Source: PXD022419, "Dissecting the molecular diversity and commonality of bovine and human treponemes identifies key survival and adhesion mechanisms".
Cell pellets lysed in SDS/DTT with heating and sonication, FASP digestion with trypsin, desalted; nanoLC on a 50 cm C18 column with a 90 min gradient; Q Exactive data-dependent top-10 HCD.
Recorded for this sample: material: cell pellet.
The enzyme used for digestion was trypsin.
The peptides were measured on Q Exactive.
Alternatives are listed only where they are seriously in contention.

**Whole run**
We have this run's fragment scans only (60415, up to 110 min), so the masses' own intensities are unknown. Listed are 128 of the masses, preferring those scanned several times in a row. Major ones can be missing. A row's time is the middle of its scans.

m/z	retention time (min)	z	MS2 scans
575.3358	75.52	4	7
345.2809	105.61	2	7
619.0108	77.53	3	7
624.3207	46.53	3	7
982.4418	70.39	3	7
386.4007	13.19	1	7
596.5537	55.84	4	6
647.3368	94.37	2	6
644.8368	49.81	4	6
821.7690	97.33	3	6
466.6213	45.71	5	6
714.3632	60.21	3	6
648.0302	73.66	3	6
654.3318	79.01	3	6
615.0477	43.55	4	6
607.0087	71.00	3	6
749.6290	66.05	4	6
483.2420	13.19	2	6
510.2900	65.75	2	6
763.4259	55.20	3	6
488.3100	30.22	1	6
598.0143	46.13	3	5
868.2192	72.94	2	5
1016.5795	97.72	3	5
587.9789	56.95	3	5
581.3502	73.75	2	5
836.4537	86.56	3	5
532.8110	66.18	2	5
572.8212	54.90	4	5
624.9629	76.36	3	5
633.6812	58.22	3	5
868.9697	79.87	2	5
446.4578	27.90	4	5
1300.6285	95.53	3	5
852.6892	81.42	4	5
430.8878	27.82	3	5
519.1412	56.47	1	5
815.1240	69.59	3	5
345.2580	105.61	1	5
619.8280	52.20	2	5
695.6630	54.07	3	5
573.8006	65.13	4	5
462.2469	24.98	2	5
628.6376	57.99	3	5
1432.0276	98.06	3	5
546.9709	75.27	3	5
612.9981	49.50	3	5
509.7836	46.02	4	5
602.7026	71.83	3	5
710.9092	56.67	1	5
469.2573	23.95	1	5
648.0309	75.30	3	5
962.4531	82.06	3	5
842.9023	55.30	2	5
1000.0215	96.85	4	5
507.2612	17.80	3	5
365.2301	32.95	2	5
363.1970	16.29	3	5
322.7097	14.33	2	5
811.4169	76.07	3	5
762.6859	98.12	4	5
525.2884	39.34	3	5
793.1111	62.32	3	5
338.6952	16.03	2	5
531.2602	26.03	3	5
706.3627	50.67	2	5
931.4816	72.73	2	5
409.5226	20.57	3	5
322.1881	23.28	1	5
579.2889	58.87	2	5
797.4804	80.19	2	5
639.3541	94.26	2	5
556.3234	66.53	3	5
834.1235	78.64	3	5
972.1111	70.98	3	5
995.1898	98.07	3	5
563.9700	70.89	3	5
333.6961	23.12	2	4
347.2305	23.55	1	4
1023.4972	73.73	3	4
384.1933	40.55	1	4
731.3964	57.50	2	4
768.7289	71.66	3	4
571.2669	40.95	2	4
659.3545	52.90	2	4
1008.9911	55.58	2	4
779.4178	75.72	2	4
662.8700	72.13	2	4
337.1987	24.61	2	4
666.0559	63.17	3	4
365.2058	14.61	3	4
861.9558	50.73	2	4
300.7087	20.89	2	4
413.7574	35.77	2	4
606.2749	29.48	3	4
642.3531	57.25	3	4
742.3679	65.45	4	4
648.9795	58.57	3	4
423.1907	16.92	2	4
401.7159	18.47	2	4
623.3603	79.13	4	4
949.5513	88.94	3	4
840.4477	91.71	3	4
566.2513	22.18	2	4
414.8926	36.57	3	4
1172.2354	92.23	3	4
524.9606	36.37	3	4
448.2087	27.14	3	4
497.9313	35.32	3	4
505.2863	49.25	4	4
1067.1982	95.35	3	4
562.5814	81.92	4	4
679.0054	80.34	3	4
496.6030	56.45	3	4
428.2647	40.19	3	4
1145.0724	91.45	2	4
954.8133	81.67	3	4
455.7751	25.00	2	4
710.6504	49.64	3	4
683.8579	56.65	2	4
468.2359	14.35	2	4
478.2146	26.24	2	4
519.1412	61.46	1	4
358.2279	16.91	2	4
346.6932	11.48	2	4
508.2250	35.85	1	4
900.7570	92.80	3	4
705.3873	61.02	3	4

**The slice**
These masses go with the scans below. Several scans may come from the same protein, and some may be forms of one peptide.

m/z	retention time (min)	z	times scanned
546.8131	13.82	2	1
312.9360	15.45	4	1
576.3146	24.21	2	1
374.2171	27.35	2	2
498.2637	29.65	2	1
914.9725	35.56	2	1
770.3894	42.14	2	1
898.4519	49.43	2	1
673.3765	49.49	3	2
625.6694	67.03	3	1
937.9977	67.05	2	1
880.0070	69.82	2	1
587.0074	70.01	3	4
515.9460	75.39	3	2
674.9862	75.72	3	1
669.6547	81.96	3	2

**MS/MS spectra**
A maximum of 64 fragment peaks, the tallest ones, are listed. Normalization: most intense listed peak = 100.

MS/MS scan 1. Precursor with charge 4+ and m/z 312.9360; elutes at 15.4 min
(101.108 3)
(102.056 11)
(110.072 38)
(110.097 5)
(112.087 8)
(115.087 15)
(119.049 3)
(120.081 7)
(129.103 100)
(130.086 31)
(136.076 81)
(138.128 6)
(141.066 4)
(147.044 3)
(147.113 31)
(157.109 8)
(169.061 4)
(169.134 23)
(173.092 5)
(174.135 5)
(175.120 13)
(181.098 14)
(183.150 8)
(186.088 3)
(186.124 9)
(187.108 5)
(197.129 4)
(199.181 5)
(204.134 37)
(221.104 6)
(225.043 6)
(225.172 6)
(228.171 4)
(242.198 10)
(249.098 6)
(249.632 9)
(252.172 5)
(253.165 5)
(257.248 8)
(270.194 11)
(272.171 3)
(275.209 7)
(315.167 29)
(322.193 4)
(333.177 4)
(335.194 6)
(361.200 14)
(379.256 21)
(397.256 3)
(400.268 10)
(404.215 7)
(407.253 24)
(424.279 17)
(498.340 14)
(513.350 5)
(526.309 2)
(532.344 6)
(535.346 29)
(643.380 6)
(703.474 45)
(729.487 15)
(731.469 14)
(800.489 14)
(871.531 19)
Peak assignments:
147.113: y_1 +K
204.134: y_2 +G
333.177: y_3 +E
404.215: y_4 +A
270.194: b_2 +RI
407.253: b_3 +H
535.346: b_4 +K
731.469: b_6 +PV
129.103: y_1-H2O
130.086: y_1-NH3
186.124: y_2-H2O
187.108: y_2-NH3
315.167: y_3-H2O
253.165: b_2-NH3
242.198: a_2
379.256: a_3
703.474: a_6
101.108: imm(K)
102.056: imm(E)
110.072: imm(H)
112.087: imm(R-NH3)
Likeliest peptide: RIHKPVNAEGK, 99%

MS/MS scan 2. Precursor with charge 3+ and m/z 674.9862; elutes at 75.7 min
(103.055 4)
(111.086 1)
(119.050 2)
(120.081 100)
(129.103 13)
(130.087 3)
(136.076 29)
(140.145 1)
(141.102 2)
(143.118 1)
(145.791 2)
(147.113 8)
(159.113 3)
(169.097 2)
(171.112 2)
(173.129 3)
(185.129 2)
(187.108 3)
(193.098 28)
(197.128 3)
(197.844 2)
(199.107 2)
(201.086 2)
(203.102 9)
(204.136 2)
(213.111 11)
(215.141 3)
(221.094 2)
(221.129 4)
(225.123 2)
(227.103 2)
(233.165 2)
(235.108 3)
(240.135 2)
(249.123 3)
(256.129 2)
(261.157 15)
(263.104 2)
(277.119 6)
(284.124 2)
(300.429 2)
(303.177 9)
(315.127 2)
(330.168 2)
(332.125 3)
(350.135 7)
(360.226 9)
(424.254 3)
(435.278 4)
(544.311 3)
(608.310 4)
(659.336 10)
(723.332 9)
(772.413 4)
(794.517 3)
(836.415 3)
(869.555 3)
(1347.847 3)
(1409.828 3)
Peak assignments:
147.113: y_1 +K
204.136: y_2 +G
261.157: y_3 +G
360.226: y_4 +V
608.310: y_6 +TM[Oxidation]
723.332: y_7 +D
836.415: y_8 +L
221.094: b_2 +GY
129.103: y_1-H2O
130.087: y_1-NH3
187.108: y_2-NH3
544.311: y_6-CH4SO
659.336: y_7-CH4SO
193.098: a_2
235.108: FD-CO internal
249.123: FE-CO internal
263.104: FD internal
277.119: FE internal
330.168: LDT internal
332.125: FDS-H2O internal
350.135: FDS internal
120.081: imm(F)
136.076: imm(Y)
Likeliest peptide: GYFDSVELFELDTM[Oxidation]VGGK, 90%

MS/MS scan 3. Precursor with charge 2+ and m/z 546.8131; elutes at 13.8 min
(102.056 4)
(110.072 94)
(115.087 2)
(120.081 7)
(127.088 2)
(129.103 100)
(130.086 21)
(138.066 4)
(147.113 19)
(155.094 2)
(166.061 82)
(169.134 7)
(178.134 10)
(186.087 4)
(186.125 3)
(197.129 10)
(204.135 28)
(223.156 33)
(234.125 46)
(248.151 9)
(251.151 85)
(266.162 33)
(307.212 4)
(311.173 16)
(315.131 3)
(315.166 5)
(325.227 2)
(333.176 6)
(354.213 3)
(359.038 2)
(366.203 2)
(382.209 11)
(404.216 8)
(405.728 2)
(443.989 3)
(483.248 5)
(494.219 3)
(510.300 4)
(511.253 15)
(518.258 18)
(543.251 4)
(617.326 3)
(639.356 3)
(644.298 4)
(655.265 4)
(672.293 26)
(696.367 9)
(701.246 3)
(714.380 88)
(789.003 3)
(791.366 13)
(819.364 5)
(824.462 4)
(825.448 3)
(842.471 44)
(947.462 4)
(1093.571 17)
Against scan 1, this peptide measures about 156.10 Da lighter. Shared peaks include scan 1's y_1, y_2, y_3 and y_4. Shifted by that mass: scan 1's b_3 to 251.151 (b_2 here).
Peak assignments:
147.113: y_1 +K
204.135: y_2 +G
333.176: y_3 +E
404.216: y_4 +A
518.258: y_5 +N
617.326: y_6 +V
714.380: y_7 +P
842.471: y_8 +K
251.151: b_2 +IH
129.103: y_1-H2O
130.086: y_1-NH3
186.125: y_2-H2O
315.166: y_3-H2O
696.367: y_7-H2O
824.462: y_8-H2O
825.448: y_8-NH3
223.156: a_2
169.134: PV-CO internal
186.087: NA internal
197.129: PV internal
266.162: HK internal
311.173: PVN internal
315.131: NAE internal
325.227: KPV internal
382.209: PVNA internal
511.253: PVNAE internal
102.056: imm(E)
110.072: imm(H)
Likeliest peptide: IHKPVNAEGK, 99%

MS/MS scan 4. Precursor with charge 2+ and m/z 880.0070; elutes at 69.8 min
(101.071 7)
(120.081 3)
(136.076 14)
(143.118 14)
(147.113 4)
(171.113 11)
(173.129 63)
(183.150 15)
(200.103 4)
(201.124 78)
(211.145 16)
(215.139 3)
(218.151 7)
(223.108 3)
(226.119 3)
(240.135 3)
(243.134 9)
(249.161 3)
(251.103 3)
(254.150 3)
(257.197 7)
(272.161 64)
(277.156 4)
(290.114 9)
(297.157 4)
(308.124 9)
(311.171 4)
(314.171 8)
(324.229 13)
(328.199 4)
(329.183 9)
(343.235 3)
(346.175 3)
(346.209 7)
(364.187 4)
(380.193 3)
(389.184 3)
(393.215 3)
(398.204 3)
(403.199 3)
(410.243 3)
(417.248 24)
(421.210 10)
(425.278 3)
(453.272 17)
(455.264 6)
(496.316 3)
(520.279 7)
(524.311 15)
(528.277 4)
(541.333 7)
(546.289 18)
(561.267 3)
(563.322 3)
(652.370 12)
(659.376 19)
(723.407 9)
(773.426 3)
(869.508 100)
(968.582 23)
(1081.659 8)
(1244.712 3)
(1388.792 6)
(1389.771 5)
Peak assignments:
147.113: y_1 +K
218.151: y_2 +A
346.209: y_3 +Q
417.248: y_4 +A
546.289: y_5 +E
659.376: y_6 +L
869.508: y_8 +PI
968.582: y_9 +V
1081.659: y_10 +L
541.333: y_10++
1244.712: y_11 +Y
1388.792: y_13 +GS
201.124: b_2 +TV
272.161: b_3 +A
328.199: y_3-H2O
329.183: y_3-NH3
528.277: y_5-H2O
254.150: b_3-H2O
410.243: b_5-H2O
773.426: b_8-H2O
173.129: a_2
143.118: VA-CO internal
171.113: VA internal
183.150: PI-CO internal
200.103: AQ internal
211.145: PI internal
215.139: LE-CO internal
223.108: SY-CO internal
243.134: LE internal
249.161: YL-CO internal
251.103: SY internal
277.156: YL internal
290.114: GSY-H2O internal
308.124: GSY internal
314.171: LEA internal
324.229: PIL internal
346.175: SYL-H2O internal
364.187: SYL internal
421.210: GSYL internal
453.272: PILE internal
524.311: PILEA internal
652.370: PILEAQ internal
101.071: imm(Q)
136.076: imm(Y)
Likeliest peptide: TVAVGSYLVPILEAQAK, 99%

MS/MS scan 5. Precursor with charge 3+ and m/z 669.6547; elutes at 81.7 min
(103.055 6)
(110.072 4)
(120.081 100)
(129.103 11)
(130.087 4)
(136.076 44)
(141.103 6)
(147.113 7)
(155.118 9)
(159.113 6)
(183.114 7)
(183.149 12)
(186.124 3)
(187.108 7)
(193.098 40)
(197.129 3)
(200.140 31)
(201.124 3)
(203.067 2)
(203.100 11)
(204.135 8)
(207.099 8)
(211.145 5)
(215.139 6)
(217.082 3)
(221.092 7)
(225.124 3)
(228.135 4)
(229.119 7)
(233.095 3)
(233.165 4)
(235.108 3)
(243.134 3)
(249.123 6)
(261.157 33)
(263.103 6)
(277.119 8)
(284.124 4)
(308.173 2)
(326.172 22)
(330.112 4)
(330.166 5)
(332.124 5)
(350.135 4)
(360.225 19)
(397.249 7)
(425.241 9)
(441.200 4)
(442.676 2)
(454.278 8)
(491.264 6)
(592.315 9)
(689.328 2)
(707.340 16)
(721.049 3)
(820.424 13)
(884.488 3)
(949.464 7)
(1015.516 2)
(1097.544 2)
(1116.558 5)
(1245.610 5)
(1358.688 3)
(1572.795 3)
Against scan 2, the neutral mass is about 15.99 Da lighter. Shared peaks include scan 2's b_2, y_1, y_2, y_3 and y_4. Moved by the same mass: that scan's y_6 to 592.315, y_7 to 707.340, y_8 to 820.424.
Peak assignments:
147.113: y_1 +K
204.135: y_2 +G
261.157: y_3 +G
360.225: y_4 +V
491.264: y_5 +M
592.315: y_6 +T
707.340: y_7 +D
820.424: y_8 +L
949.464: y_9 +E
221.092: b_2 +GY
129.103: y_1-H2O
130.087: y_1-NH3
186.124: y_2-H2O
187.108: y_2-NH3
689.328: y_7-H2O
193.098: a_2
201.124: VE-CO internal
203.067: DS internal
215.139: EL-CO internal
217.082: DT internal
225.124: EL-H2O internal
229.119: VE internal
233.095: TM internal
235.108: FD-CO internal
243.134: EL internal
249.123: FE-CO internal
263.103: FD internal
277.119: FE internal
330.166: LDT internal
332.124: FDS-H2O internal
350.135: FDS internal
120.081: imm(F)
136.076: imm(Y)
Likeliest peptide: GYFDSVELFELDTMVGGK, 99%

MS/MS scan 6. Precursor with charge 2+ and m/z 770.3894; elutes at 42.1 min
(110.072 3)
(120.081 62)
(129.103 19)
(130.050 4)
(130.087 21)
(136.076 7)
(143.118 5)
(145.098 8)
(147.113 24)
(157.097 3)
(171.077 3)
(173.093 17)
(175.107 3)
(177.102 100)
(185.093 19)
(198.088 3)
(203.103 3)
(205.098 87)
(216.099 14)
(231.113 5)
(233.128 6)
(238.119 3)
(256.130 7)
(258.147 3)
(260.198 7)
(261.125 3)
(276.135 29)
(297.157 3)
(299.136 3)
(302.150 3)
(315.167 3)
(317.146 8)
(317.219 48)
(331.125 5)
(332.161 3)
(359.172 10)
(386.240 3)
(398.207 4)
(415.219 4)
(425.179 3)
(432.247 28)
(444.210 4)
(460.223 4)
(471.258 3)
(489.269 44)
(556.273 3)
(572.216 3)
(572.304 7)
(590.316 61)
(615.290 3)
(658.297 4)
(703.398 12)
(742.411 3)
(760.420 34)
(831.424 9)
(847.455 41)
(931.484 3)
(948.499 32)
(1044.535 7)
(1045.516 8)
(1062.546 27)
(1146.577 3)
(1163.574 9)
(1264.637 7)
Peak assignments:
147.113: y_1 +K
260.198: y_2 +I
317.219: y_3 +G
432.247: y_4 +D
489.269: y_5 +G
590.316: y_6 +T
703.398: y_7 +I
760.420: y_8 +G
847.455: y_9 +S
948.499: y_10 +T
1062.546: y_11 +N
1264.637: y_13 +TT
205.098: b_2 +GF
276.135: b_3 +A
129.103: y_1-H2O
130.087: y_1-NH3
415.219: y_4-NH3
471.258: y_5-H2O
572.304: y_6-H2O
742.411: y_8-H2O
931.484: y_10-NH3
1044.535: y_11-H2O
1045.516: y_11-NH3
1146.577: y_12-NH3
359.172: b_4-H2O
460.223: b_5-H2O
177.102: a_2
145.098: AT-CO internal
173.093: AT internal
175.107: TT-CO internal
185.093: TT-H2O internal
198.088: TN-H2O internal
203.103: TT internal
216.099: TN internal
258.147: SGI internal
299.136: TTN-H2O internal
317.146: TTN internal
331.125: TGDG internal
120.081: imm(F)
Likeliest peptide: GFATTNTSGITGDGIK, 99%

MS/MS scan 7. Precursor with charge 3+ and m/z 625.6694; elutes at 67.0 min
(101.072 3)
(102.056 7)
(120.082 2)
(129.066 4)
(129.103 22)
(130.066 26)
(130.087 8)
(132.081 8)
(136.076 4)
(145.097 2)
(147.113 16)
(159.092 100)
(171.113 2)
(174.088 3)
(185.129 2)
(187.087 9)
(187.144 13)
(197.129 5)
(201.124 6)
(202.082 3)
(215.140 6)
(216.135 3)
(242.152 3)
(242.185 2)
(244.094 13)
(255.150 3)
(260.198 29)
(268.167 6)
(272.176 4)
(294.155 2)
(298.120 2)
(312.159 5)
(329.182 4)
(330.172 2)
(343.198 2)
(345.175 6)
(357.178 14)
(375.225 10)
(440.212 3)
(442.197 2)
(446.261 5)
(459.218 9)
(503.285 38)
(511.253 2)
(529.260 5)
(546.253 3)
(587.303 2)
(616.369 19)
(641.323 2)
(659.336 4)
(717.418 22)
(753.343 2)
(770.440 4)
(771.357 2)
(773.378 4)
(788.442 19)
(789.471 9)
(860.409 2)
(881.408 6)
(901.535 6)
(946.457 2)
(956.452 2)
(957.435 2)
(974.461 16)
Peak assignments:
147.113: y_1 +K
260.198: y_2 +L
375.225: y_3 +D
446.261: y_4 +A
503.285: y_5 +G
616.369: y_6 +I
717.418: y_7 +T
901.535: y_9 +LA
202.082: b_2 +NS
459.218: b_4 +KE
546.253: b_5 +S
659.336: b_6 +L
974.461: b_8 +EW
129.103: y_1-H2O
130.087: y_1-NH3
242.185: y_2-H2O
770.440: y_8-H2O
442.197: b_4-NH3
641.323: b_6-H2O
771.357: b_7-NH3
956.452: b_8-H2O
957.435: b_8-NH3
174.088: a_2
101.072: GA-CO internal
129.066: GA internal
171.113: IG internal
185.129: LA internal
187.144: TI-CO internal
197.129: TI-H2O internal
201.124: SL internal
215.140: TI internal
216.135: SK internal
242.152: IGA internal
244.094: GAD internal
343.198: ATIG internal
345.175: SKE internal
357.178: IGAD internal
102.056: imm(E)
159.092: imm(W)
Likeliest peptide: NSKESLEWLATIGADLK, 99%

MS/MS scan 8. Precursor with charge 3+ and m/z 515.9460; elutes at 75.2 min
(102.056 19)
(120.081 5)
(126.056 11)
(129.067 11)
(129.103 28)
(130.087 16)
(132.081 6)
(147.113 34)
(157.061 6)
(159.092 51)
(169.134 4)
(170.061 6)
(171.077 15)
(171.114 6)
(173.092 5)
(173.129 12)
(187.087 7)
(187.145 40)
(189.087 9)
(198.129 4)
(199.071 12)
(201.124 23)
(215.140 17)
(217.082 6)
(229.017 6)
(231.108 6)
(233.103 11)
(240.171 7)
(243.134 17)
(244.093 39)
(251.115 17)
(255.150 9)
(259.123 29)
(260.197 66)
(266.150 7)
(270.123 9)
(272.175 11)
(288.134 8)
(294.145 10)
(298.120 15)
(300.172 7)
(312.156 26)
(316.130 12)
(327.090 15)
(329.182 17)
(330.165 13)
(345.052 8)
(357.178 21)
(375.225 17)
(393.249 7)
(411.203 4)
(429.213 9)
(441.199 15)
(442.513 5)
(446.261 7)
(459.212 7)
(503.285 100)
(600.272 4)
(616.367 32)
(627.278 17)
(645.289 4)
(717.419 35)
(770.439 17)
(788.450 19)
Relative to scan 7, this peptide measures about 329.17 Da lighter. Shared peaks include that scan's y_1, y_2, y_3, y_4, y_5, y_6 and y_7. Moved by the same mass: that scan's b_5 to 217.082 (b_2 here), b_6 to 330.165 (b_3 here), b_8 to 645.289 (b_5 here).
Peak assignments:
147.113: y_1 +K
260.197: y_2 +L
375.225: y_3 +D
446.261: y_4 +A
503.285: y_5 +G
616.367: y_6 +I
717.419: y_7 +T
788.450: y_8 +A
217.082: b_2 +ES
330.165: b_3 +L
459.212: b_4 +E
645.289: b_5 +W
129.103: y_1-H2O
130.087: y_1-NH3
300.172: y_6-NH3++
770.439: y_8-H2O
199.071: b_2-H2O
312.156: b_3-H2O
441.199: b_4-H2O
627.278: b_5-H2O
102.056: a_1
189.087: a_2
129.067: GA internal
171.114: IG internal
173.092: AT internal
173.129: SL-CO internal
187.145: TI-CO internal
201.124: SL internal
215.140: TI internal
243.134: LE internal
244.093: GAD internal
288.134: EW-CO internal
298.120: EW-H2O internal
316.130: EW internal
357.178: IGAD internal
411.203: LEW-H2O internal
429.213: LEW internal
159.092: imm(W)
Likeliest peptide: ESLEWLATIGADLK, 99%

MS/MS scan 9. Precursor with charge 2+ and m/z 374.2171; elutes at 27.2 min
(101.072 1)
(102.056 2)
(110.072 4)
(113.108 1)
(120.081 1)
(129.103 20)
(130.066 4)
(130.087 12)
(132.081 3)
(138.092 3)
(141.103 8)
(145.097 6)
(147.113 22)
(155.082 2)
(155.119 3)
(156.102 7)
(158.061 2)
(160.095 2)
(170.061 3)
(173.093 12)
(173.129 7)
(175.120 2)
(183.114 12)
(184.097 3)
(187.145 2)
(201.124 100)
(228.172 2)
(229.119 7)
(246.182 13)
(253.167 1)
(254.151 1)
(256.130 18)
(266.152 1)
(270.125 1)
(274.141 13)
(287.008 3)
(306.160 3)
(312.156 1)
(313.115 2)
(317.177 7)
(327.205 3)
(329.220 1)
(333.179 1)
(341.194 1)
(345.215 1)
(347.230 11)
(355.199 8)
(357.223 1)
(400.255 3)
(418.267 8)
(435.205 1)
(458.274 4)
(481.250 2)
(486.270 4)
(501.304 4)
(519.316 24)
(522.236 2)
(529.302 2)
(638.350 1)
Peak assignments:
147.113: y_1 +K
246.182: y_2 +V
347.230: y_3 +T
418.267: y_4 +A
519.316: y_5 +T
229.119: b_2 +DL
129.103: y_1-H2O
130.087: y_1-NH3
228.172: y_2-H2O
329.220: y_3-H2O
400.255: y_4-H2O
501.304: y_5-H2O
312.156: b_3-H2O
201.124: a_2
145.097: TA-CO internal
155.082: TA-H2O internal
173.093: TA internal
256.130: TAT-H2O internal
274.141: TAT internal
Likeliest peptide: DLTATVK, 90%

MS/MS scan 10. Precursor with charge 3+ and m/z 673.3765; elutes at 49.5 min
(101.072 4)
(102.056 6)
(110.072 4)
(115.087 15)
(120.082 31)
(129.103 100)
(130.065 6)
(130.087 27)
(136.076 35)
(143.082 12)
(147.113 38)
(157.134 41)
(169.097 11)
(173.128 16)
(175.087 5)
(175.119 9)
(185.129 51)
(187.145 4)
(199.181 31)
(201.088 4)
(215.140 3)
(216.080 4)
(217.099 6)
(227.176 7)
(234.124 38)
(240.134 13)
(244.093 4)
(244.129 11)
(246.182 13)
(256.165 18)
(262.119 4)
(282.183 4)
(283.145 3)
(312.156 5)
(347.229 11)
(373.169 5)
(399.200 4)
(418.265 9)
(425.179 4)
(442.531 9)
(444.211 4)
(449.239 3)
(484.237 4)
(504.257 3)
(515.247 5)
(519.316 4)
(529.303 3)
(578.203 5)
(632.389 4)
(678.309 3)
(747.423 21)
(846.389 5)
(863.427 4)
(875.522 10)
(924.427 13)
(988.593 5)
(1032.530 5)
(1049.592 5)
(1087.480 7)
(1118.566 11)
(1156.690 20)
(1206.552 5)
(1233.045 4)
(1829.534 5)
Compared with scan 9, the neutral mass is about 1270.69 Da heavier. Recurring here: scan 9's y_1, y_2, y_3, y_4 and y_5.
Peak assignments:
147.113: y_1 +K
246.182: y_2 +V
347.229: y_3 +T
418.265: y_4 +A
519.316: y_5 +T
632.389: y_6 +L
747.423: y_7 +D
875.522: y_8 +K
988.593: y_9 +L
1156.690: y_11 +PA
185.129: b_2 +IA
256.165: b_3 +A
129.103: y_1-H2O
130.087: y_1-NH3
157.134: a_2
282.183: PAL internal
373.169: EKD internal
444.211: AEKD internal
102.056: imm(E)
136.076: imm(Y)
Likeliest peptide: IAAAEKDYPALKDLTATVK, 90%

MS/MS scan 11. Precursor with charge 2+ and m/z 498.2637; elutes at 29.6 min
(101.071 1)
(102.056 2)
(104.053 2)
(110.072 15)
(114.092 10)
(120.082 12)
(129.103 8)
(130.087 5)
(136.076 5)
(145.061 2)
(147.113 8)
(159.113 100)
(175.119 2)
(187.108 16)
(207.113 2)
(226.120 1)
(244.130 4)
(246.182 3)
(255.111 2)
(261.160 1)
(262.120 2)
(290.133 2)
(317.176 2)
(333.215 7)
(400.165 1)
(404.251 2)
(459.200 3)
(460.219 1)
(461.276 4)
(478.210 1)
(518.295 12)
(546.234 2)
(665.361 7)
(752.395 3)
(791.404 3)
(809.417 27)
Peak assignments:
147.113: y_1 +K
246.182: y_2 +V
333.215: y_3 +S
404.251: y_4 +A
461.276: y_5 +G
518.295: y_6 +G
665.361: y_7 +F
752.395: y_8 +S
809.417: y_9 +G
187.108: b_2 +SV
244.130: b_3 +G
129.103: y_1-H2O
130.087: y_1-NH3
791.404: y_9-H2O
226.120: b_3-H2O
460.219: b_5-H2O
159.113: a_2
145.061: GS internal
262.120: FGG internal
120.082: imm(F)
Likeliest peptide: SVGSFGGASVK, 99%

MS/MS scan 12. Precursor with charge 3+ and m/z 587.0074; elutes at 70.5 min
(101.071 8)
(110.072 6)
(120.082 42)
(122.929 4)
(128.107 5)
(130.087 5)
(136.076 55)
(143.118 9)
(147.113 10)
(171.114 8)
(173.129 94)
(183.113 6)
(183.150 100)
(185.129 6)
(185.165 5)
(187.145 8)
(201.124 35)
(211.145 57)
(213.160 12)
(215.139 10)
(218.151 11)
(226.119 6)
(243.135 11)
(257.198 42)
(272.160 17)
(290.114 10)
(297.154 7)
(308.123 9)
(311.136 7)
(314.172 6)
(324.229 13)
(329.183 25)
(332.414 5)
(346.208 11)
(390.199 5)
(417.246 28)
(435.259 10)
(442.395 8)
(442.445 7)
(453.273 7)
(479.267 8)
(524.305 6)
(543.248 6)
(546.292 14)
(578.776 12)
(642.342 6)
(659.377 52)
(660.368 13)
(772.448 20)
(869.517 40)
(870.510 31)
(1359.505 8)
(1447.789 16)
Same neutral mass as scan 4, in a different charge state. Recurring here: that scan's b_3, y_1, y_2, y_3, y_4, y_5, y_6 and y_8.
Peak assignments:
147.113: y_1 +K
218.151: y_2 +A
346.208: y_3 +Q
417.246: y_4 +A
546.292: y_5 +E
659.377: y_6 +L
772.448: y_7 +I
869.517: y_8 +P
435.259: y_8++
201.124: b_2 +TV
272.160: b_3 +A
130.087: y_1-NH3
329.183: y_3-NH3
642.342: y_6-NH3
183.113: b_2-H2O
173.129: a_2
143.118: VA-CO internal
171.114: VA internal
183.150: PI-CO internal
185.165: LV-CO internal
211.145: PI internal
213.160: LV internal
215.139: LE-CO internal
243.135: LE internal
290.114: GSY-H2O internal
308.123: GSY internal
314.172: LEA internal
324.229: PIL internal
453.273: PILE internal
524.305: PILEA internal
101.071: imm(Q)
136.076: imm(Y)
Likeliest peptide: TVAVGSYLVPILEAQAK, 99%

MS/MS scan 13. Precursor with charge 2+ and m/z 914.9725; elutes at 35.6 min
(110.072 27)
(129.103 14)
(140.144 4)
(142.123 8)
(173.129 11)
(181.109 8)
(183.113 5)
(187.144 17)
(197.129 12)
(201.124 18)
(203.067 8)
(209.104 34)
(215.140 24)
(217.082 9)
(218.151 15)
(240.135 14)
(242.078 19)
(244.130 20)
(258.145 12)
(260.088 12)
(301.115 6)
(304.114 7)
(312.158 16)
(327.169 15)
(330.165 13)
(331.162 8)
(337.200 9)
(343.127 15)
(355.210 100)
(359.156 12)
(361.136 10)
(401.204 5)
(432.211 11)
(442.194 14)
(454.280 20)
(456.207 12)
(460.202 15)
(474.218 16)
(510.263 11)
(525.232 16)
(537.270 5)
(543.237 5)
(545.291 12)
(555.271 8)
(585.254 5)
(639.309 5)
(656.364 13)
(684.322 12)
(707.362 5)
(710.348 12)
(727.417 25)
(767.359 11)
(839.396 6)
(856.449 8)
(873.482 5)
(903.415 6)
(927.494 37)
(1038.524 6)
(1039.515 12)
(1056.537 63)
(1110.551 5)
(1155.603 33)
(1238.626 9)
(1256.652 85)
Peak assignments:
218.151: y_2 +AK
355.210: y_3 +H
454.280: y_4 +V
656.364: y_6 +TT
727.417: y_7 +A
856.449: y_8 +E
927.494: y_9 +A
1056.537: y_10 +E
1155.603: y_11 +V
1256.652: y_12 +T
215.140: b_2 +LT
330.165: b_3 +D
474.218: b_5 +SG
129.103: y_1-H2O
201.124: y_2-NH3
337.200: y_3-H2O
1038.524: y_10-H2O
1039.515: y_10-NH3
1238.626: y_12-H2O
197.129: b_2-H2O
312.158: b_3-H2O
456.207: b_5-H2O
555.271: b_6-H2O
187.144: a_2
181.109: HA-CO internal
203.067: DS internal
209.104: HA internal
217.082: TD internal
240.135: GVT-H2O internal
242.078: DSG-H2O internal
244.130: SGV internal
258.145: GVT internal
260.088: DSG internal
304.114: TDS internal
359.156: DSGV internal
361.136: TDSG internal
401.204: TVEA internal
110.072: imm(H)
Likeliest peptide: LTDSGVTVEAEATTVHAK, 99%

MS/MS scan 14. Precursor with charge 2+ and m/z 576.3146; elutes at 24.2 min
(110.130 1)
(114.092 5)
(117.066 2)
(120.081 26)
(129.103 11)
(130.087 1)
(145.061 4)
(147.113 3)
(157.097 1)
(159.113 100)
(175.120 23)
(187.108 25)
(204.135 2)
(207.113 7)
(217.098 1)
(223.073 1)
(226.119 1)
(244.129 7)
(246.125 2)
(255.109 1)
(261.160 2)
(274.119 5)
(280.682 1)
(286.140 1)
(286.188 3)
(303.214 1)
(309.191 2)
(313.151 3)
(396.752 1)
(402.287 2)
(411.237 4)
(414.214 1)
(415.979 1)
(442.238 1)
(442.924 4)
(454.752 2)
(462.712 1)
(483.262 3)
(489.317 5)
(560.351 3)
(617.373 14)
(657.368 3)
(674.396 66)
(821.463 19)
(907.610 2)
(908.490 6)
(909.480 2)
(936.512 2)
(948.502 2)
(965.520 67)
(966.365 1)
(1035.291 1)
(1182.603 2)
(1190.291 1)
Relative to scan 11, this peptide measures about 156.10 Da heavier. Shared peaks include that scan's b_2 and b_3. Shifted by that mass: that scan's y_1 to 303.214 (y_2 here), y_2 to 402.287 (y_3 here), y_3 to 489.317 (y_4 here), y_4 to 560.351 (y_5 here), y_5 to 617.373 (y_6 here).
Peak assignments:
175.120: y_1 +R
303.214: y_2 +K
402.287: y_3 +V
489.317: y_4 +S
560.351: y_5 +A
617.373: y_6 +G
309.191: y_6++
674.396: y_7 +G
821.463: y_8 +F
411.237: y_8++
908.490: y_9 +S
454.752: y_9++
965.520: y_10 +G
483.262: y_10++
187.108: b_2 +SV
244.129: b_3 +G
286.188: y_2-NH3
657.368: y_7-NH3
948.502: y_10-NH3
226.119: b_3-H2O
313.151: b_4-H2O
159.113: a_2
117.066: GS-CO internal
129.103: VG-CO internal
145.061: GS internal
157.097: VG internal
120.081: imm(F)
Likeliest peptide: SVGSFGGASVKR, 99%

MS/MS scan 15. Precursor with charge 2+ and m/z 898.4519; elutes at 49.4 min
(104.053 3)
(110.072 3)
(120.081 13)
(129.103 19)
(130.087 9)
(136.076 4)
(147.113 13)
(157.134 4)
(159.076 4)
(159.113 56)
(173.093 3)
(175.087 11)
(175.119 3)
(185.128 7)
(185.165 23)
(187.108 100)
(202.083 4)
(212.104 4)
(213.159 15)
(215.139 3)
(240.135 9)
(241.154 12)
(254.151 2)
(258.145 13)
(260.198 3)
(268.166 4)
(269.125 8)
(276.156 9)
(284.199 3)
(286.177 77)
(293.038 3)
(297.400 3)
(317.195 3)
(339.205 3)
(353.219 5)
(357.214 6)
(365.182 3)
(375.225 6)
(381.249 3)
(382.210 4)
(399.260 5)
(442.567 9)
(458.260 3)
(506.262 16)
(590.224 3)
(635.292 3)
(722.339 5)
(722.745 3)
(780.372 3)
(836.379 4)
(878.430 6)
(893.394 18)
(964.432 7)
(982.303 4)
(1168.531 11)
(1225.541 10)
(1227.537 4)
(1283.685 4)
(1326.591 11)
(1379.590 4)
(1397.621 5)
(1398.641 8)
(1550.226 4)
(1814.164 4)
Peak assignments:
147.113: y_1 +K
276.156: y_2 +E
375.225: y_3 +V
506.262: y_4 +M
722.339: y_6 +SE
836.379: y_7 +N
893.394: y_8 +G
964.432: y_9 +A
1168.531: y_11 +GF
1225.541: y_12 +G
1326.591: y_13 +T
1397.621: y_14 +A
187.108: b_2 +SV
286.177: b_3 +V
399.260: b_4 +I
129.103: y_1-H2O
130.087: y_1-NH3
258.145: y_2-H2O
357.214: y_3-H2O
268.166: b_3-H2O
381.249: b_4-H2O
159.113: a_2
157.134: IA-CO internal
159.076: TG internal
173.093: AT internal
185.128: IA internal
185.165: VI-CO internal
202.083: NS internal
213.159: VI internal
284.199: VIA internal
104.053: imm(M)
120.081: imm(F)
Likeliest peptide: SVVIATGGFAGNSEMVEK, 99%

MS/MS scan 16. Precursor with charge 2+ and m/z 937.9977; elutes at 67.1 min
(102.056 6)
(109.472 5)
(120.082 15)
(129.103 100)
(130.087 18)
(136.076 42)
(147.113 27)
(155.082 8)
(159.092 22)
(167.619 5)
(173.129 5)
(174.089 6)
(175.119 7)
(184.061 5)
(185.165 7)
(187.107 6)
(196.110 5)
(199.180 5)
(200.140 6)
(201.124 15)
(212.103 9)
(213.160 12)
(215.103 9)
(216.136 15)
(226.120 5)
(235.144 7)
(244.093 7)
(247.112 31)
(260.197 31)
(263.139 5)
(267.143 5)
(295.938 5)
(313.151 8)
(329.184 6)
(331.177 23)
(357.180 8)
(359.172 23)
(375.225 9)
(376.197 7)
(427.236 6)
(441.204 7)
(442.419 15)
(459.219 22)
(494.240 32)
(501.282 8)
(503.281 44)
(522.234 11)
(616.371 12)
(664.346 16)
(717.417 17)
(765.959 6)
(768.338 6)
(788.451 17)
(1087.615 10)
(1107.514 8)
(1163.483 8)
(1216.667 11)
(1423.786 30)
Same neutral mass as scan 7, in a different charge state and at about the same time. The peaks in common include that scan's b_4, y_1, y_2, y_3, y_5, y_6 and y_7.
Peak assignments:
147.113: y_1 +K
260.197: y_2 +L
375.225: y_3 +D
503.281: y_5 +GA
616.371: y_6 +I
717.417: y_7 +T
788.451: y_8 +A
1087.615: y_10 +WL
1216.667: y_11 +E
459.219: b_4
129.103: y_1-H2O
130.087: y_1-NH3
313.151: b_3-NH3
441.204: b_4-H2O
174.089: a_2
244.093: GAD internal
102.056: imm(E)
159.092: imm(W)
Likeliest peptide: NSKESLEWLATIGADLK, 99%

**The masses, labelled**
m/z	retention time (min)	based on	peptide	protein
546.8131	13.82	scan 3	IHKPVNAEGK	Urocanate reductase (A0AAE6ISU1)
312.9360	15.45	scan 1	RIHKPVNAEGK	Urocanate reductase (A0AAE6ISU1)
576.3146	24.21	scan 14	SVGSFGGASVKR	Urocanate reductase (A0AAE6ISU1)
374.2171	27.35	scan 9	DLTATVK	Urocanate reductase (A0AAE6ISU1)
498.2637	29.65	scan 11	SVGSFGGASVK	Urocanate reductase (A0AAE6ISU1)
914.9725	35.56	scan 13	LTDSGVTVEAEATTVHAK	Urocanate reductase (A0AAE6ISU1)
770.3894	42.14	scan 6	GFATTNTSGITGDGIK	Urocanate reductase (A0AAE6ISU1)
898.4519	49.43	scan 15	SVVIATGGFAGNSEMVEK	Urocanate reductase (A0AAE6ISU1)
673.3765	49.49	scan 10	IAAAEKDYPALKDLTATVK	Urocanate reductase (A0AAE6ISU1)
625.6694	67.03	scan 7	NSKESLEWLATIGADLK	Urocanate reductase (A0AAE6ISU1)
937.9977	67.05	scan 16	NSKESLEWLATIGADLK	Urocanate reductase (A0AAE6ISU1)
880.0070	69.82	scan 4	TVAVGSYLVPILEAQAK	Urocanate reductase (A0AAE6ISU1)
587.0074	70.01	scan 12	TVAVGSYLVPILEAQAK	Urocanate reductase (A0AAE6ISU1)
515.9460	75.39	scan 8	ESLEWLATIGADLK	Urocanate reductase (A0AAE6ISU1)
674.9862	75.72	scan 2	GYFDSVELFELDTM[Oxidation]VGGK	Urocanate reductase (A0AAE6ISU1)
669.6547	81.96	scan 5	GYFDSVELFELDTMVGGK	Urocanate reductase (A0AAE6ISU1)

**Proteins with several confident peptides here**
- Scans 1, 2, 3, 4, 5, 6, 7, 8, 9, 10, 11, 12, 13, 14, 15 and 16: 13 peptides of Urocanate reductase (FUT82_06015, A0AAE6ISU1, Treponema phagedenis). These scans cover residues 200-218, 230-247, 261-316, 333-368 and 375-390 of its 613 residues.